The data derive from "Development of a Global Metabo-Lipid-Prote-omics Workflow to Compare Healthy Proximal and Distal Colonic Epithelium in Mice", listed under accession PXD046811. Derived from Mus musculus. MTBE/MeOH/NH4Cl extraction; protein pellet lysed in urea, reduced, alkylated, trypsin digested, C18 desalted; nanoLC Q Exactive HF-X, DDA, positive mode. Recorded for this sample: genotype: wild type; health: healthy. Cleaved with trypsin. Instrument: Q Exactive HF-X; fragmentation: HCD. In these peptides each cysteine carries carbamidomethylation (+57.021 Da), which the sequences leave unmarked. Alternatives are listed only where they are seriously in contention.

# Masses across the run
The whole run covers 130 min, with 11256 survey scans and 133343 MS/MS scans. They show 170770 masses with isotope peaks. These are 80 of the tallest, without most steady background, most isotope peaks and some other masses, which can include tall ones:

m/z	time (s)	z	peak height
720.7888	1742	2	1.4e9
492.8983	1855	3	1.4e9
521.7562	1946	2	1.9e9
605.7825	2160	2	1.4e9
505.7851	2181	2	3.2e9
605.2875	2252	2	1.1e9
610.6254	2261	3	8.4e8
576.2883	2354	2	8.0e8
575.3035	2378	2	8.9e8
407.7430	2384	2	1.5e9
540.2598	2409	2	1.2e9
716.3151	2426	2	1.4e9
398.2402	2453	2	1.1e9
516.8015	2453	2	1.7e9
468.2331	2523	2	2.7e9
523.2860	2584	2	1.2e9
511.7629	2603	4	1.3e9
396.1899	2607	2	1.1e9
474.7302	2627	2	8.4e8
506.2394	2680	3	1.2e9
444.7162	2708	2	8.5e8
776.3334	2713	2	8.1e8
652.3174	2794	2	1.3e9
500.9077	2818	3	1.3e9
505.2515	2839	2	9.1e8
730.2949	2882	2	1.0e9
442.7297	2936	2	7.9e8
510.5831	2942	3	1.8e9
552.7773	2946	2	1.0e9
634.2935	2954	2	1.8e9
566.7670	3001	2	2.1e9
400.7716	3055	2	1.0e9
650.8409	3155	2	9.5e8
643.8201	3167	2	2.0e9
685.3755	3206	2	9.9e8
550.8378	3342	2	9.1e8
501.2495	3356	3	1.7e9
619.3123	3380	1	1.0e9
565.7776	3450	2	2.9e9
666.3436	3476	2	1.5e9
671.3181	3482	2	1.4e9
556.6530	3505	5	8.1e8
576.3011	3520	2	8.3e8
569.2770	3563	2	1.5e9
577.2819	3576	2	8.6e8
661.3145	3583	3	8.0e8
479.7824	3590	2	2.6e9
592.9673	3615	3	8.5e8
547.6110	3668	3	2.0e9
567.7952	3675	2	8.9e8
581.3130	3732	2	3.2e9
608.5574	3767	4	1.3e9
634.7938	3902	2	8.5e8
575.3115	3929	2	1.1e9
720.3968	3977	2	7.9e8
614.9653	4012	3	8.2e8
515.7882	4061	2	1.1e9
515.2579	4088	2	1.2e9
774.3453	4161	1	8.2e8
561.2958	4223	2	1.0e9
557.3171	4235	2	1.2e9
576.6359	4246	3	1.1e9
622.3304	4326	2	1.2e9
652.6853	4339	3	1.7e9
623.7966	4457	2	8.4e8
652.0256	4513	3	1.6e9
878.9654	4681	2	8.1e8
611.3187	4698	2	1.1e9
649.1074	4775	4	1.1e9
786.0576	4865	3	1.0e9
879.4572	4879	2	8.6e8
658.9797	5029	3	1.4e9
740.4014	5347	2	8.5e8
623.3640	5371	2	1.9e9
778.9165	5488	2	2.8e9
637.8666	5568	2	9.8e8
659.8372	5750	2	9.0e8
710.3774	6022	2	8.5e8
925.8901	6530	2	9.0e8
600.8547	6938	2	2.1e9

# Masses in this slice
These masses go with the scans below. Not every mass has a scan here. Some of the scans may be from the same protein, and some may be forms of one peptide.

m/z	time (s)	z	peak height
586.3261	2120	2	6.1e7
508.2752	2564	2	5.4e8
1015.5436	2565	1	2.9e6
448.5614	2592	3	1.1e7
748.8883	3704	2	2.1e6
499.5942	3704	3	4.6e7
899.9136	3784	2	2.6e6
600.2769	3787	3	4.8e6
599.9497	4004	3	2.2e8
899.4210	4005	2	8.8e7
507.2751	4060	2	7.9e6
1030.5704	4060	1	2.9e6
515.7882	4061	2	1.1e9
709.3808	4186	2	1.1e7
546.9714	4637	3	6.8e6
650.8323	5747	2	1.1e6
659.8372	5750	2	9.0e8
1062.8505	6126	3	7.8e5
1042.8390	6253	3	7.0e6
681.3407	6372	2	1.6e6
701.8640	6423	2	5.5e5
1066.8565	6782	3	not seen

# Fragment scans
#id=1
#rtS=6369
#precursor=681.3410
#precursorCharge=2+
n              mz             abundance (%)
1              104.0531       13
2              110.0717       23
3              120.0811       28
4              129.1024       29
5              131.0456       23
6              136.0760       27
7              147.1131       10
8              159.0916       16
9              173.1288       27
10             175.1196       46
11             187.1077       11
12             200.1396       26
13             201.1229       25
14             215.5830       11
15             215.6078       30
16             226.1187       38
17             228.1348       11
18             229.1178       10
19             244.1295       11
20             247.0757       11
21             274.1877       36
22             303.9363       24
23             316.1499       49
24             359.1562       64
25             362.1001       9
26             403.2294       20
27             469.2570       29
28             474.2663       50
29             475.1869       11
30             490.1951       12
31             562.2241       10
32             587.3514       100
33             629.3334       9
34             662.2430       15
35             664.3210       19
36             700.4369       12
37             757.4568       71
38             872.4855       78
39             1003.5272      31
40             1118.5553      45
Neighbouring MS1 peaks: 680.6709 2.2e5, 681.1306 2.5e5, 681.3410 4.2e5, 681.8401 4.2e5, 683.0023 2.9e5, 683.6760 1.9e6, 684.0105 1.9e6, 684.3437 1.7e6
Rank 1: [+43.0058]-SLDMDGIIAEVR
Conf.: high, 90%
Source protein: Keratin, type II cytoskeletal 8 (Krt8, P11679) (or a close relative)
Ions assigned: 175.1196 (y1 +R); 274.1877 (y2 +V); 403.2294 (y3 +E); 474.2663 (y4 +A); 587.3514 (y5 +I); 700.4369 (y6 +I); 757.4568 (y7 +G); 872.4855 (y8 +D); 1003.5272 (y9 +M); 1118.5553 (y10 +D); 131.0456 (b1 +[+43.0058]-S); 244.1295 (b2 +L); 359.1562 (b3 +D); 490.1951 (b4 +M); 662.2430 (b6 +DG); 226.1187 (b2-H2O); 201.1229 (internal-LD-CO); 229.1178 (internal-LD); 247.0757 (internal-DM); 362.1001 (internal-DMD); 475.1869 (internal-LDMD); 104.0531 (imm(M))

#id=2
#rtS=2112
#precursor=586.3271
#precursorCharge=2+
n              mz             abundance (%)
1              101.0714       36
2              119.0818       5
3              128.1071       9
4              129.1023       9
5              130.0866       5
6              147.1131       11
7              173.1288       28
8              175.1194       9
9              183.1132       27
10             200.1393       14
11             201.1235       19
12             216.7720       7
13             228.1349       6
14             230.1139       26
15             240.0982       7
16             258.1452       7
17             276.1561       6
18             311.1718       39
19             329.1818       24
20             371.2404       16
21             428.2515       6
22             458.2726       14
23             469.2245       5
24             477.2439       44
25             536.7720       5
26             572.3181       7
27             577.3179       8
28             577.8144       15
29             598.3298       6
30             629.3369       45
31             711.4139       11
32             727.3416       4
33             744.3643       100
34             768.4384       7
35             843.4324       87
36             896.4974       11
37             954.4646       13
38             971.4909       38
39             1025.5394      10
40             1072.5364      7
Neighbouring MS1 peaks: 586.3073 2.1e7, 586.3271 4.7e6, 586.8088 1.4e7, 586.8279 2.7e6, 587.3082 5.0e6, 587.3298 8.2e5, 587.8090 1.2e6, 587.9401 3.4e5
Rank 1: RQLEALGQEK
Conf.: high, 90%
Source protein: Keratin, type II cytoskeletal 8 (Krt8, P11679) (or a close relative)
Ions assigned: 147.1131 (y1 +K); 276.1561 (y2 +E); 598.3298 (b5); 711.4139 (b6 +L); 768.4384 (b7 +G); 896.4974 (b8 +Q); 1025.5394 (b9 +E); 129.1023 (y1-H2O); 130.0866 (y1-NH3); 258.1452 (y2-H2O); 577.3179 (prec-H2O²⁺); 577.8144 (prec-NH3²⁺); 101.0714 (imm(Q))

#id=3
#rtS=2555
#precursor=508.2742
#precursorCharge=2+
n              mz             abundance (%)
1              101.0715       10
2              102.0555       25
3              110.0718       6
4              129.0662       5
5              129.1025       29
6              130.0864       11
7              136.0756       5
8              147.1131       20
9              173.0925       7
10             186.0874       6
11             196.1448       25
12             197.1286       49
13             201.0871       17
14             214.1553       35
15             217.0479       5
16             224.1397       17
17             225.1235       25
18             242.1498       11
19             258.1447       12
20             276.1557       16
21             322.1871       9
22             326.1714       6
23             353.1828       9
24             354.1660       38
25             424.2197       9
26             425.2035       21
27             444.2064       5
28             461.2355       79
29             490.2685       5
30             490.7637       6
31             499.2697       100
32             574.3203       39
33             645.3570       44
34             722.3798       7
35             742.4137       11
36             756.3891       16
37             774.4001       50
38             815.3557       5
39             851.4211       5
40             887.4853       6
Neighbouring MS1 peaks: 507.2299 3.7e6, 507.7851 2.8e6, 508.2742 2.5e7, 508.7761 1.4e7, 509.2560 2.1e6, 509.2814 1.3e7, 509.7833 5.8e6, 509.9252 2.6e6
Rank 1: QLEALGQEK
Conf.: very high, 99%
Source protein: Keratin, type II cytoskeletal 8 (Krt8, P11679) (or a close relative)
Ions assigned: 147.1131 (y1 +K); 276.1557 (y2 +E); 461.2355 (y4 +GQ); 574.3203 (y5 +L); 645.3570 (y6 +A); 774.4001 (y7 +E); 887.4853 (y8 +L); 242.1498 (b2 +QL); 129.1025 (y1-H2O); 130.0864 (y1-NH3); 258.1447 (y2-H2O); 444.2064 (y4-NH3); 756.3891 (y7-H2O); 224.1397 (b2-H2O); 225.1235 (b2-NH3); 353.1828 (b3-H2O); 354.1660 (b3-NH3); 424.2197 (b4-H2O); 425.2035 (b4-NH3); 722.3798 (b7-H2O); 851.4211 (b8-H2O); 101.0715 (a1); 214.1553 (a2); 499.2697 (prec-H2O²⁺); 173.0925 (internal-EA-CO); 186.0874 (internal-GQ); 201.0871 (internal-EA); 102.0555 (imm(E))

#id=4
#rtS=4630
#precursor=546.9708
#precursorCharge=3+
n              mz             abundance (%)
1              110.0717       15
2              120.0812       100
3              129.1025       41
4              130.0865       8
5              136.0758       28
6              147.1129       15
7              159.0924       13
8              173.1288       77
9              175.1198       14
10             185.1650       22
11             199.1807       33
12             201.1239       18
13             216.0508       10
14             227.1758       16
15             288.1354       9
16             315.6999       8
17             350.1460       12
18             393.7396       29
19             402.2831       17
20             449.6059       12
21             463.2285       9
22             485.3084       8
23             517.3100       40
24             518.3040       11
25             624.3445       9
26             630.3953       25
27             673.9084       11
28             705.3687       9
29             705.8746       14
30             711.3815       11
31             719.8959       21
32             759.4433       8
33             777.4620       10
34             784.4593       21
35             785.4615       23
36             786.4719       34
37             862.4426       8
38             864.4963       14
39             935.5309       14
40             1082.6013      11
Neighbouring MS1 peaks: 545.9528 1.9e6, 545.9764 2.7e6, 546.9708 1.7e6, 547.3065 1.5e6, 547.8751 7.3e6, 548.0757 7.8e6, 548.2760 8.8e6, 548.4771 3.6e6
Rank 1: SLNNKFASFIDKVR
Conf.: very high, 99%
Source protein: Keratin, type II cytoskeletal 8 (Krt8, P11679) (or a close relative)
Ions assigned: 175.1198 (y1 +R); 402.2831 (y3 +KV); 517.3100 (y4 +D); 630.3953 (y5 +I); 315.6999 (y5²⁺); 777.4620 (y6 +F); 864.4963 (y7 +S); 935.5309 (y8 +A); 1082.6013 (y9 +F); 719.8959 (y12²⁺ +NNK); 201.1239 (b2 +SL); 862.4426 (b8); 711.3815 (y12-NH3²⁺); 173.1288 (a2); 120.0812 (imm(F))

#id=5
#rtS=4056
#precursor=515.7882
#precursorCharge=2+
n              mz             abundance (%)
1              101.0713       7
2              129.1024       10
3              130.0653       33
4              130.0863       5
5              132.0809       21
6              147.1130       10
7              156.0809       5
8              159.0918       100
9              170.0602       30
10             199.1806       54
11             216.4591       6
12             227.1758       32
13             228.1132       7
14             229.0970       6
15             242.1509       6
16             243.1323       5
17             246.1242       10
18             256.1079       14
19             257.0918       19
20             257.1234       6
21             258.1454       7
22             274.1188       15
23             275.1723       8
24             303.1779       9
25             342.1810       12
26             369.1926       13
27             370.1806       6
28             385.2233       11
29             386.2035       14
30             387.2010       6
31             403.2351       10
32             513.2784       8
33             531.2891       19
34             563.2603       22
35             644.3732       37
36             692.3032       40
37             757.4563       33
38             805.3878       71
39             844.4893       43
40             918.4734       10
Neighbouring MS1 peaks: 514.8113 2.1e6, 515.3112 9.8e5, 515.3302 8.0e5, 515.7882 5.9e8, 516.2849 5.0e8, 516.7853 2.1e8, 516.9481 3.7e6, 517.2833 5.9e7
Rank 1: WSLLQQQK
Conf.: very high, 99%
Source protein: Keratin, type II cytoskeletal 8 (Krt8, P11679) (or a close relative)
Ions assigned: 147.1130 (y1 +K); 275.1723 (y2 +Q); 403.2351 (y3 +Q); 531.2891 (y4 +Q); 644.3732 (y5 +L); 757.4563 (y6 +L); 844.4893 (y7 +S); 274.1188 (b2 +WS); 387.2010 (b3 +L); 129.1024 (y1-H2O); 130.0863 (y1-NH3); 258.1454 (y2-NH3); 386.2035 (y3-NH3); 513.2784 (y4-H2O); 256.1079 (b2-H2O); 369.1926 (b3-H2O); 246.1242 (a2); 199.1806 (internal-LL-CO); 227.1758 (internal-LL); 242.1509 (internal-LQ); 257.1234 (internal-QQ); 101.0713 (imm(Q)); 159.0918 (imm(W))

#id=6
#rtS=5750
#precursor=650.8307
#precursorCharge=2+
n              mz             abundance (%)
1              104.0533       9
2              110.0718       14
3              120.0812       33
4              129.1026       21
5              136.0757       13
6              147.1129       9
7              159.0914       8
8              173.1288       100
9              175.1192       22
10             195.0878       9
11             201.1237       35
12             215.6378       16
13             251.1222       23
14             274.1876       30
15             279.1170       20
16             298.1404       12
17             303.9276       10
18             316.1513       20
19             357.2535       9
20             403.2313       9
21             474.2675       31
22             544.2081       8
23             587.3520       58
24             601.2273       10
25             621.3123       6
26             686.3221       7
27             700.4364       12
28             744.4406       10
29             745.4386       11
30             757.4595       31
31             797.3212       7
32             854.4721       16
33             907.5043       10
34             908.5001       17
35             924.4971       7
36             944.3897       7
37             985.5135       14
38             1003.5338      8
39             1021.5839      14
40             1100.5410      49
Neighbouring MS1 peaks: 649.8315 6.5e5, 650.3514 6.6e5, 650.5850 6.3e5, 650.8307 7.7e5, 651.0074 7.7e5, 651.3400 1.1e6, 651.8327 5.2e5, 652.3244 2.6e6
Compared with scan 1, the neutral mass is about 61.02 Da lighter. The peaks in common include scan 1's y1, y2, y3, y4, y5, y6 and y7. Shifted by that mass: scan 1's b6 to 601.2273.
Rank 1: SLDMD[-18.0106]GIIAEVR
Conf.: high, 90%
Source protein: Keratin, type II cytoskeletal 8 (Krt8, P11679) (or a close relative)
Ions assigned: 175.1192 (y1 +R); 274.1876 (y2 +V); 403.2313 (y3 +E); 474.2675 (y4 +A); 587.3520 (y5 +I); 700.4364 (y6 +I); 757.4595 (y7 +G); 854.4721 (y8 +D[-18.0106]); 985.5135 (y9 +M); 1100.5410 (y10 +D); 201.1237 (b2 +SL); 316.1513 (b3 +D); 544.2081 (b5 +MD[-18.0106]); 601.2273 (b6 +G); 298.1404 (b3-H2O); 173.1288 (a2); 104.0533 (imm(M))

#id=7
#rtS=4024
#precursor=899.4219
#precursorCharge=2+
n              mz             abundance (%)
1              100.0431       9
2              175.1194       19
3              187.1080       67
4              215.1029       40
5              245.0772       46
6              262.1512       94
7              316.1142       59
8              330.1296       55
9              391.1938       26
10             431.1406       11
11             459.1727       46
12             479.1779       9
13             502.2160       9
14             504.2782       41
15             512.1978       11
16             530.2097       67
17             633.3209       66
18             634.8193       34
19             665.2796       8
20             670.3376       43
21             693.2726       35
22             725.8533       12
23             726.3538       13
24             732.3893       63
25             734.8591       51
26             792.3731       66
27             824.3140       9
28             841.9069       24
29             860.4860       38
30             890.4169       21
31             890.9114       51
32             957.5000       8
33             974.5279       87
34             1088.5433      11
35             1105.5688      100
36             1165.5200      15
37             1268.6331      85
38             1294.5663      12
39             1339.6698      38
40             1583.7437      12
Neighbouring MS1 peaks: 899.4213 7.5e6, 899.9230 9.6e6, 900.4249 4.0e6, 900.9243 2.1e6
Rank 1: DVDEAYMNKVELESR
Conf.: very high, 99%
Source protein: Keratin, type II cytoskeletal 8 (Krt8, P11679) (or a close relative)
Ions assigned: 175.1194 (y1 +R); 262.1512 (y2 +S); 391.1938 (y3 +E); 504.2782 (y4 +L); 633.3209 (y5 +E); 732.3893 (y6 +V); 860.4860 (y7 +K); 974.5279 (y8 +N); 1105.5688 (y9 +M); 1268.6331 (y10 +Y); 634.8193 (y10²⁺); 1339.6698 (y11 +A); 670.3376 (y11²⁺); 734.8591 (y12²⁺ +E); 1583.7437 (y13 +D); 792.3731 (y13²⁺); 841.9069 (y14²⁺ +V); 215.1029 (b2 +DV); 330.1296 (b3 +D); 459.1727 (b4 +E); 530.2097 (b5 +A); 693.2726 (b6 +Y); 824.3140 (b7 +M); 1165.5200 (b10 +NKV); 1294.5663 (b11 +E); 957.5000 (y8-NH3); 1088.5433 (y9-NH3); 725.8533 (y12-H2O²⁺); 512.1978 (b5-H2O); 187.1080 (a2); 502.2160 (a5); 665.2796 (a6); 890.4169 (prec-H2O²⁺); 890.9114 (prec-NH3²⁺); 245.0772 (internal-DE); 316.1142 (internal-DEA); 479.1779 (internal-DEAY); 726.3538 (y12-H2O²⁺ M+1)

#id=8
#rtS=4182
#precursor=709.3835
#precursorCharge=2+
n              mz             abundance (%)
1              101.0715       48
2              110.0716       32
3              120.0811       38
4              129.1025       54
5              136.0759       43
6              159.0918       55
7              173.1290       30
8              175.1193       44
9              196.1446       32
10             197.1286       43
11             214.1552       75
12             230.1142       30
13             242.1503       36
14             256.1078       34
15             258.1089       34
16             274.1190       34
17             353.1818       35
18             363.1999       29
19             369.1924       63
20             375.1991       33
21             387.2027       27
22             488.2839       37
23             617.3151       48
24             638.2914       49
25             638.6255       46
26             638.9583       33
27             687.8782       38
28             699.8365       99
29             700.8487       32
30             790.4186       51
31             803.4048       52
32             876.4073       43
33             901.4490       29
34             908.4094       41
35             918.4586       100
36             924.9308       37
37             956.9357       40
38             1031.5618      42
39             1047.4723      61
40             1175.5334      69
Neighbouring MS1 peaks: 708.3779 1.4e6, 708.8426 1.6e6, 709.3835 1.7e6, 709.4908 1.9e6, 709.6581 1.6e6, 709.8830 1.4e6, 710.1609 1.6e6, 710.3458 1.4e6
Against scan 5, the neutral mass is about 387.19 Da heavier. Shared peaks include scan 5's b2 and b3. Moved by the same mass: that scan's y3 to 790.4186 (y6 here), y5 to 1031.5618 (y8 here).
Rank 1: WSLLQQQK[+43.0058]TSR
Conf.: high, 85%
Source protein: Keratin, type II cytoskeletal 8 (Krt8, P11679) (or a close relative)
Ions assigned: 175.1193 (y1 +R); 363.1999 (y3 +TS); 790.4186 (y6 +QQK[+43.0058]); 1031.5618 (y8 +LQ); 274.1190 (b2 +WS); 387.2027 (b3 +L); 901.4490 (y7-NH3); 256.1078 (b2-H2O); 369.1924 (b3-H2O); 101.0715 (imm(Q)); 159.0918 (imm(W))

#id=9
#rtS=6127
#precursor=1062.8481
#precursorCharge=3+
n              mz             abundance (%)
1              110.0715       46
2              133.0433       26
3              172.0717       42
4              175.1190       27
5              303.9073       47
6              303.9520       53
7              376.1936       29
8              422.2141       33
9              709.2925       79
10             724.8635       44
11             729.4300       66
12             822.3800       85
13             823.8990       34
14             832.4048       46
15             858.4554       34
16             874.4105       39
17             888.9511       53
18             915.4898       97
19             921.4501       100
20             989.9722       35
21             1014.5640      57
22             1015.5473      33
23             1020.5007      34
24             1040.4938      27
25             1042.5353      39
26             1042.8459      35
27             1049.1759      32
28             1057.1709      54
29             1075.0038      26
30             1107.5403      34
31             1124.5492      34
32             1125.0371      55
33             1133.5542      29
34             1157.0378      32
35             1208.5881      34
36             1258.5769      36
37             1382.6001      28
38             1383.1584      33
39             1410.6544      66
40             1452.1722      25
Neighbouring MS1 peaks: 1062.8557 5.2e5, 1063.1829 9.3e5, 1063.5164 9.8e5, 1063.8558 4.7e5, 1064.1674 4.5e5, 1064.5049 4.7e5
Rank 1: [+43.0058]-QIHEEEIRELQSQISDTSVVLSMDNSR
Conf.: high, 85%
Source protein: Keratin, type II cytoskeletal 8 (Krt8, P11679) (or a close relative)
Ions assigned: 175.1190 (y1 +R); 376.1936 (y3 +NS); 709.2925 (y6 +SMD); 822.3800 (y7 +L); 921.4501 (y8 +V); 1020.5007 (y9 +V); 1107.5403 (y10 +S); 1208.5881 (y11 +T); 1410.6544 (y13 +SD); 1383.1584 (y24²⁺); 172.0717 (b1 +[+43.0058]-Q); 422.2141 (b3 +IH); 724.8635 (b11²⁺); 832.4048 (b13²⁺ +SQ); 888.9511 (b14²⁺ +I); 989.9722 (b16²⁺ +SD); 1040.4938 (b17²⁺ +T); 1133.5542 (b19²⁺ +SV); 823.8990 (b13-NH3²⁺); 1075.0038 (b18-H2O²⁺); 1124.5492 (b19-H2O²⁺); 1125.0371 (b19-NH3²⁺); 1057.1709 (prec-NH3³⁺); 110.0715 (imm(H))

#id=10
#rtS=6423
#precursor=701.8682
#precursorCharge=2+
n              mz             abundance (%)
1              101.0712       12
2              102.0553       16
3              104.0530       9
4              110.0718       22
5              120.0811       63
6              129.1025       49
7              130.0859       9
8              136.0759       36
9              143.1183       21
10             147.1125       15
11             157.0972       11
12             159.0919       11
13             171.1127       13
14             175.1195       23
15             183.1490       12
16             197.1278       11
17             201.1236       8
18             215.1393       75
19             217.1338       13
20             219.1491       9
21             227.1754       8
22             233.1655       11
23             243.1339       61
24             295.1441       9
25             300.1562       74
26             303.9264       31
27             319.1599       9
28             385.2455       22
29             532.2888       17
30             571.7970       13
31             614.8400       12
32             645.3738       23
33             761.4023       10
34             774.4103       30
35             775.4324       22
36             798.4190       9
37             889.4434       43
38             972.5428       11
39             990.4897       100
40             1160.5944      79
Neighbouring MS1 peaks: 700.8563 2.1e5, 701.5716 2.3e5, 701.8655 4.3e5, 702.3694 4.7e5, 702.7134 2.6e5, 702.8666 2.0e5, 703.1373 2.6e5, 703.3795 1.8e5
Rank 1: LEGLTDEIN[-17.0265]FLR
Conf.: moderate, 70%
Source protein: Keratin, type II cytoskeletal 8 (Krt8, P11679) (or a close relative), if the peptide is right
Ions assigned: 175.1195 (y1 +R); 532.2888 (y4 +N[-17.0265]FL); 645.3738 (y5 +I); 774.4103 (y6 +E); 889.4434 (y7 +D); 990.4897 (y8 +T); 1160.5944 (y10 +GL); 243.1339 (b2 +LE); 300.1562 (b3 +G); 571.7970 (y10-H2O²⁺); 215.1393 (a2); 143.1183 (internal-GL-CO); 171.1127 (internal-GL); 102.0553 (imm(E)); 120.0811 (imm(F))

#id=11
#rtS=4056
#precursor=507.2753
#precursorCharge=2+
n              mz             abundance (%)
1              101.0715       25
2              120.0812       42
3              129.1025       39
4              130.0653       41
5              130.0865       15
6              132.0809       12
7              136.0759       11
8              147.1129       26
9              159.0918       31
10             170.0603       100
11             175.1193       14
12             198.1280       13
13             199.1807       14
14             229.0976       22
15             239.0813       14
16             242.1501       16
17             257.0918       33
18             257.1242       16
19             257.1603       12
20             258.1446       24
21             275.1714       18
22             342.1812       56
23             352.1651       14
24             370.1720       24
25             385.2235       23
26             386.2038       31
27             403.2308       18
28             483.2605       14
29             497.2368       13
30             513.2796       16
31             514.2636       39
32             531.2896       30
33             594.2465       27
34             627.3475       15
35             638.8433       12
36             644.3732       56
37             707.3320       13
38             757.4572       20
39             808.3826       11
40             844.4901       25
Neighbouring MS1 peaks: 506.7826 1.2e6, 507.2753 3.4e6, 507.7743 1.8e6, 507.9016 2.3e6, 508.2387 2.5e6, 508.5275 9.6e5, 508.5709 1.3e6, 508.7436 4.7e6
Rank 1: no reliable match

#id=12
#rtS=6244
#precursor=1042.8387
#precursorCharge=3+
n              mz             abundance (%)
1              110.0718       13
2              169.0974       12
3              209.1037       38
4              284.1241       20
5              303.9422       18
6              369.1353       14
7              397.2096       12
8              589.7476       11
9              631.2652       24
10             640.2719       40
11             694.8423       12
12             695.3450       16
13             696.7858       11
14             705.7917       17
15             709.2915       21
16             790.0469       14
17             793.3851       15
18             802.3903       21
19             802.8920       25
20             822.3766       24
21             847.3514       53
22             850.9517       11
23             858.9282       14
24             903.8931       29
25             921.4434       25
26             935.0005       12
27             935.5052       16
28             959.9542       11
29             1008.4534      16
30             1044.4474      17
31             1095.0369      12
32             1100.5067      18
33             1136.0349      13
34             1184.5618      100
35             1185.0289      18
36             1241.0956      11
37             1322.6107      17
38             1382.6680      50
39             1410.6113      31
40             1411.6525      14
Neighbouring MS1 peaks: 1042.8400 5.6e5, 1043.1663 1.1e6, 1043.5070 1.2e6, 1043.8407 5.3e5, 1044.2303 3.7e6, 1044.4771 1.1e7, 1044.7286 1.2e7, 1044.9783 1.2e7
Compared with scan 9, the neutral mass is about 60.03 Da lighter. Shared peaks include that scan's y6, y7 and y8. Moved by the same mass, divided by the ion's charge: that scan's b11²⁺ to 694.8423, b13²⁺ to 802.3903, b14²⁺ to 858.9282, b16²⁺ to 959.9542.
Rank 1: [-17.0265]-QIHEEEIRELQSQISDTSVVLSMDNSR
Conf.: high, 90%
Source protein: Keratin, type II cytoskeletal 8 (Krt8, P11679) (or a close relative)
Ions assigned: 709.2915 (y6); 822.3766 (y7 +L); 921.4434 (y8 +V); 694.8423 (b11²⁺); 802.3903 (b13²⁺ +SQ); 858.9282 (b14²⁺ +I); 959.9542 (b16²⁺ +SD); 793.3851 (b13-H2O²⁺); 110.0718 (imm(H)); 695.3450 (b11²⁺ M+1); 802.8920 (b13²⁺ M+1)

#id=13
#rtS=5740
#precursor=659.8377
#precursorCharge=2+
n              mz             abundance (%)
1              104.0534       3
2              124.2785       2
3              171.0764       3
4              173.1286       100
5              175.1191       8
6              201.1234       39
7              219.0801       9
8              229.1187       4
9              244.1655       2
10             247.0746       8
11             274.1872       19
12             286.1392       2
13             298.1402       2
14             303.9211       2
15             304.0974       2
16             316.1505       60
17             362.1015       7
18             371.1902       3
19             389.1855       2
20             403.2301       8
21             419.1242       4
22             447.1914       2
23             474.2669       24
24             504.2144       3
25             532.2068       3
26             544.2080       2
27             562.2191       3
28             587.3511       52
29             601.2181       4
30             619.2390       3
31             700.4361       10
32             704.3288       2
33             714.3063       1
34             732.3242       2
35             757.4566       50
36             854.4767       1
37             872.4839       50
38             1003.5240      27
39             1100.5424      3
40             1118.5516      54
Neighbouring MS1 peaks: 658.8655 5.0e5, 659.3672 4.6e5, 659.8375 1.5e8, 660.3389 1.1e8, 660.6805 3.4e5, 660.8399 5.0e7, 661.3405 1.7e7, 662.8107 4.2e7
Compared with scan 6, this peptide measures about 18.01 Da heavier. The peaks in common include scan 6's b3, y1, y2, y3, y4, y5, y6 and y7. Shifted by that mass: that scan's b5 to 562.2191, b6 to 619.2390, y8 to 872.4839, y9 to 1003.5240, y10 to 1118.5516.
Rank 1: SLDMDGIIAEVR
Conf.: very high, 99%
Source protein: Keratin, type II cytoskeletal 8 (Krt8, P11679) (or a close relative)
Ions assigned: 175.1191 (y1 +R); 274.1872 (y2 +V); 403.2301 (y3 +E); 474.2669 (y4 +A); 587.3511 (y5 +I); 700.4361 (y6 +I); 757.4566 (y7 +G); 872.4839 (y8 +D); 1003.5240 (y9 +M); 1118.5516 (y10 +D); 201.1234 (b2 +SL); 316.1505 (b3 +D); 447.1914 (b4 +M); 562.2191 (b5 +D); 619.2390 (b6 +G); 732.3242 (b7 +I); 854.4767 (y8-H2O); 1100.5424 (y10-H2O); 298.1402 (b3-H2O); 544.2080 (b5-H2O); 714.3063 (b7-H2O); 173.1286 (a2); 704.3288 (a7); 219.0801 (internal-DM-CO); 229.1187 (internal-LD); 247.0746 (internal-DM); 286.1392 (internal-DGI); 304.0974 (internal-MDG); 362.1015 (internal-DMD); 419.1242 (internal-DMDG); 104.0534 (imm(M))

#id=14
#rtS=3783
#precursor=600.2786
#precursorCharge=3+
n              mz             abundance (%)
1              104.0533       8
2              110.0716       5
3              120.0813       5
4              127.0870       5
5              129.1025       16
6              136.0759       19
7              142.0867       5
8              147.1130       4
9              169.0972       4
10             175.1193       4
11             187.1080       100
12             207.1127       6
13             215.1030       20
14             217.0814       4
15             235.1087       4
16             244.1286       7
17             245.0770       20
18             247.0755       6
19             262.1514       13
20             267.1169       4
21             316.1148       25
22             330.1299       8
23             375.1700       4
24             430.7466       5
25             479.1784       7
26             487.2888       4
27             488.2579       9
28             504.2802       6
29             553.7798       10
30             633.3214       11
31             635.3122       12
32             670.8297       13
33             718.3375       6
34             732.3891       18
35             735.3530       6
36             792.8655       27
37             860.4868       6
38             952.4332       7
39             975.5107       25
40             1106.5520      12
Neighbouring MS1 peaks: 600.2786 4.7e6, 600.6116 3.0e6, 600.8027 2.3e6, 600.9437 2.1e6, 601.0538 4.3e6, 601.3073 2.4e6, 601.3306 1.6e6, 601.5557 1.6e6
Against scan 7, the neutral mass is about 0.98 Da heavier. The peaks in common include scan 7's b2, b3, y1, y2, y4, y5, y6 and y7. Moved by the same mass, divided by the ion's charge: scan 7's y8 to 975.5107, y9 to 1106.5520, y10²⁺ to 635.3122, y11²⁺ to 670.8297, y12²⁺ to 735.3530.
Rank 1: DVDEAYMN[+0.9840]KVELESR
Conf.: very high, 99%
Source protein: Keratin, type II cytoskeletal 8 (Krt8, P11679) (or a close relative)
Ions assigned: 175.1193 (y1 +R); 262.1514 (y2 +S); 504.2802 (y4 +LE); 633.3214 (y5 +E); 732.3891 (y6 +V); 860.4868 (y7 +K); 430.7466 (y7²⁺); 975.5107 (y8 +N[+0.9840]); 488.2579 (y8²⁺); 1106.5520 (y9 +M); 553.7798 (y9²⁺); 635.3122 (y10²⁺ +Y); 670.8297 (y11²⁺ +A); 735.3530 (y12²⁺ +E); 792.8655 (y13²⁺ +D); 215.1030 (b2 +DV); 330.1299 (b3 +D); 244.1286 (y4-NH3²⁺); 187.1080 (a2); 207.1127 (internal-AY-CO); 217.0814 (internal-ES); 235.1087 (internal-AY); 245.0770 (internal-DE); 247.0755 (internal-MN[+0.9840]); 316.1148 (internal-DEA); 375.1700 (internal-MN[+0.9840]K); 479.1784 (internal-DEAY); 104.0533 (imm(M)); 136.0759 (imm(Y))

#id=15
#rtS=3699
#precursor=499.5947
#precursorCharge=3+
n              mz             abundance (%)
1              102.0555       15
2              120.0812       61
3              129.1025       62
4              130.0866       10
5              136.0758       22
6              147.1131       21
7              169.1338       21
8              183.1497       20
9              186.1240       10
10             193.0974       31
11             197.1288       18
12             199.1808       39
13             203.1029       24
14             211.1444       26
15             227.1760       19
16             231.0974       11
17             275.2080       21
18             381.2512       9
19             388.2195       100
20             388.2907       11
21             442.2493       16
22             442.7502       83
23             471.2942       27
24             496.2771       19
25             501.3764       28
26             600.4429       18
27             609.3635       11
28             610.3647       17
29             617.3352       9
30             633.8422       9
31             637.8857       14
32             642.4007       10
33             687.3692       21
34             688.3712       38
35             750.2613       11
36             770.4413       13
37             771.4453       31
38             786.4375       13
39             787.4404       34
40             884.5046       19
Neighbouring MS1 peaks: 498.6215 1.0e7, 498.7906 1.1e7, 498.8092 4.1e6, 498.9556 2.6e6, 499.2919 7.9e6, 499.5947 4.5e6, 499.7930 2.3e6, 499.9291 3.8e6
Rank 1: TEM[+15.9949]ENEFVLIKK
Conf.: very high, 99%
Source protein: Keratin, type II cytoskeletal 8 (Krt8, P11679) (or a close relative)
Ions assigned: 147.1131 (y1 +K); 275.2080 (y2 +K); 388.2907 (y3 +I); 501.3764 (y4 +L); 600.4429 (y5 +V); 633.8422 (y10²⁺); 231.0974 (b2 +TE); 750.2613 (b6); 129.1025 (y1-H2O); 130.0866 (y1-NH3); 203.1029 (a2); 102.0555 (imm(E)); 120.0812 (imm(F))
Another precursor seems to contribute: LPVALDPGSK (2+, m/z 498.79): 211.1444 (b2); 381.2512 (b4); 388.2195 (y4); 609.3635 (b6); 687.3692 (y7); 786.4375 (y8)

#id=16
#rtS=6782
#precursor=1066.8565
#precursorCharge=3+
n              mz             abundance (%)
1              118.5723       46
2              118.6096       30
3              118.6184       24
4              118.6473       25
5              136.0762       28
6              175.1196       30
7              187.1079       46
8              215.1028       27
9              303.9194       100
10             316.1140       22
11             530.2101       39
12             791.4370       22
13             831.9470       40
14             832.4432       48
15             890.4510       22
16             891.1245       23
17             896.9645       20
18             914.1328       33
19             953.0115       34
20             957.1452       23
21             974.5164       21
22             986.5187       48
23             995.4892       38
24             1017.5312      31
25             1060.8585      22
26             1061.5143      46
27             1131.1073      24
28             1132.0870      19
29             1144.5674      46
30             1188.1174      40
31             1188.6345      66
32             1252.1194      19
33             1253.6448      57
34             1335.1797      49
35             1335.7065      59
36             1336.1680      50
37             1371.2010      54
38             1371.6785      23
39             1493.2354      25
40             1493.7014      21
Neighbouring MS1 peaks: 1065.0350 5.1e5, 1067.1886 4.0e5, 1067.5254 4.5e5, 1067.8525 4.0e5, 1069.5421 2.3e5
Relative to scan 7, this peptide measures about 1400.72 Da heavier. The peaks in common include that scan's b2, b5 and y1. Shifted by that mass, divided by the ion's charge: scan 7's y10²⁺ to 1335.1797 (y22²⁺ here).
Rank 1: DVDEAYMNKVELESRLEGLTDEINFLR
Conf.: high, 90%
Source protein: Keratin, type II cytoskeletal 8 (Krt8, P11679) (or a close relative)
Ions assigned: 175.1196 (y1 +R); 791.4370 (y6); 831.9470 (y14²⁺); 953.0115 (y16²⁺ +LE); 1017.5312 (y17²⁺ +E); 1131.1073 (y19²⁺ +KV); 1188.1174 (y20²⁺ +N); 1253.6448 (y21²⁺ +M); 1335.1797 (y22²⁺ +Y); 995.4892 (y25³⁺ +DEA); 215.1028 (b2 +DV); 530.2101 (b5 +DEA); 187.1079 (a2); 1060.8585 (prec-H2O³⁺); 316.1140 (internal-DEA); 136.0762 (imm(Y)); 832.4432 (y14²⁺ M+1)

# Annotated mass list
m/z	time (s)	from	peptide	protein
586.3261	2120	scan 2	RQLEALGQEK	Krt8 (or a close relative)
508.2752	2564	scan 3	QLEALGQEK	Krt8 (or a close relative)
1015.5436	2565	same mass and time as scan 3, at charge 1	QLEALGQEK	Krt8 (or a close relative)
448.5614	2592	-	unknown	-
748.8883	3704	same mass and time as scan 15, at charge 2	TEM[+15.9949]ENEFVLIKK	Krt8 (or a close relative)
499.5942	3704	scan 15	TEM[+15.9949]ENEFVLIKK	Krt8 (or a close relative)
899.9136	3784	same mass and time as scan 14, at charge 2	DVDEAYMN[+0.9840]KVELESR	Krt8 (or a close relative)
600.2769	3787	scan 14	DVDEAYMN[+0.9840]KVELESR	Krt8 (or a close relative)
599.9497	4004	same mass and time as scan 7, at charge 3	DVDEAYMNKVELESR	Krt8 (or a close relative)
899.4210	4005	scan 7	DVDEAYMNKVELESR	Krt8 (or a close relative)
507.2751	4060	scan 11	unknown	-
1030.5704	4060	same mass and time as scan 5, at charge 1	WSLLQQQK	Krt8 (or a close relative)
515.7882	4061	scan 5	WSLLQQQK	Krt8 (or a close relative)
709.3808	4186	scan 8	WSLLQQQK[+43.0058]TSR	Krt8 (or a close relative)
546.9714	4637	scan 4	SLNNKFASFIDKVR	Krt8 (or a close relative)
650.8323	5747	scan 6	SLDMD[-18.0106]GIIAEVR	Krt8 (or a close relative)
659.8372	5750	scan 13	SLDMDGIIAEVR	Krt8 (or a close relative)
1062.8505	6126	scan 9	[+43.0058]-QIHEEEIRELQSQISDTSVVLSMDNSR	Krt8 (or a close relative)
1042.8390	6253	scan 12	[-17.0265]-QIHEEEIRELQSQISDTSVVLSMDNSR	Krt8 (or a close relative)
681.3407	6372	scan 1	[+43.0058]-SLDMDGIIAEVR	Krt8 (or a close relative)
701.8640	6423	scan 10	LEGLTDEIN[-17.0265]FLR (uncertain)	Krt8 (or a close relative), if the peptide is right
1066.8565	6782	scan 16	DVDEAYMNKVELESRLEGLTDEINFLR	Krt8 (or a close relative)

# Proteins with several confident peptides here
- Scans 1, 2, 3, 4, 5, 6, 7, 8, 9, 12, 13, 14, 15 and 16: 10 peptides of Keratin, type II cytoskeletal 8 (Krt8, P11679). These scans cover residues 103-116, 129-139, 155-164 and 193-270 of its 490 residues. Scan 10 may belong here too.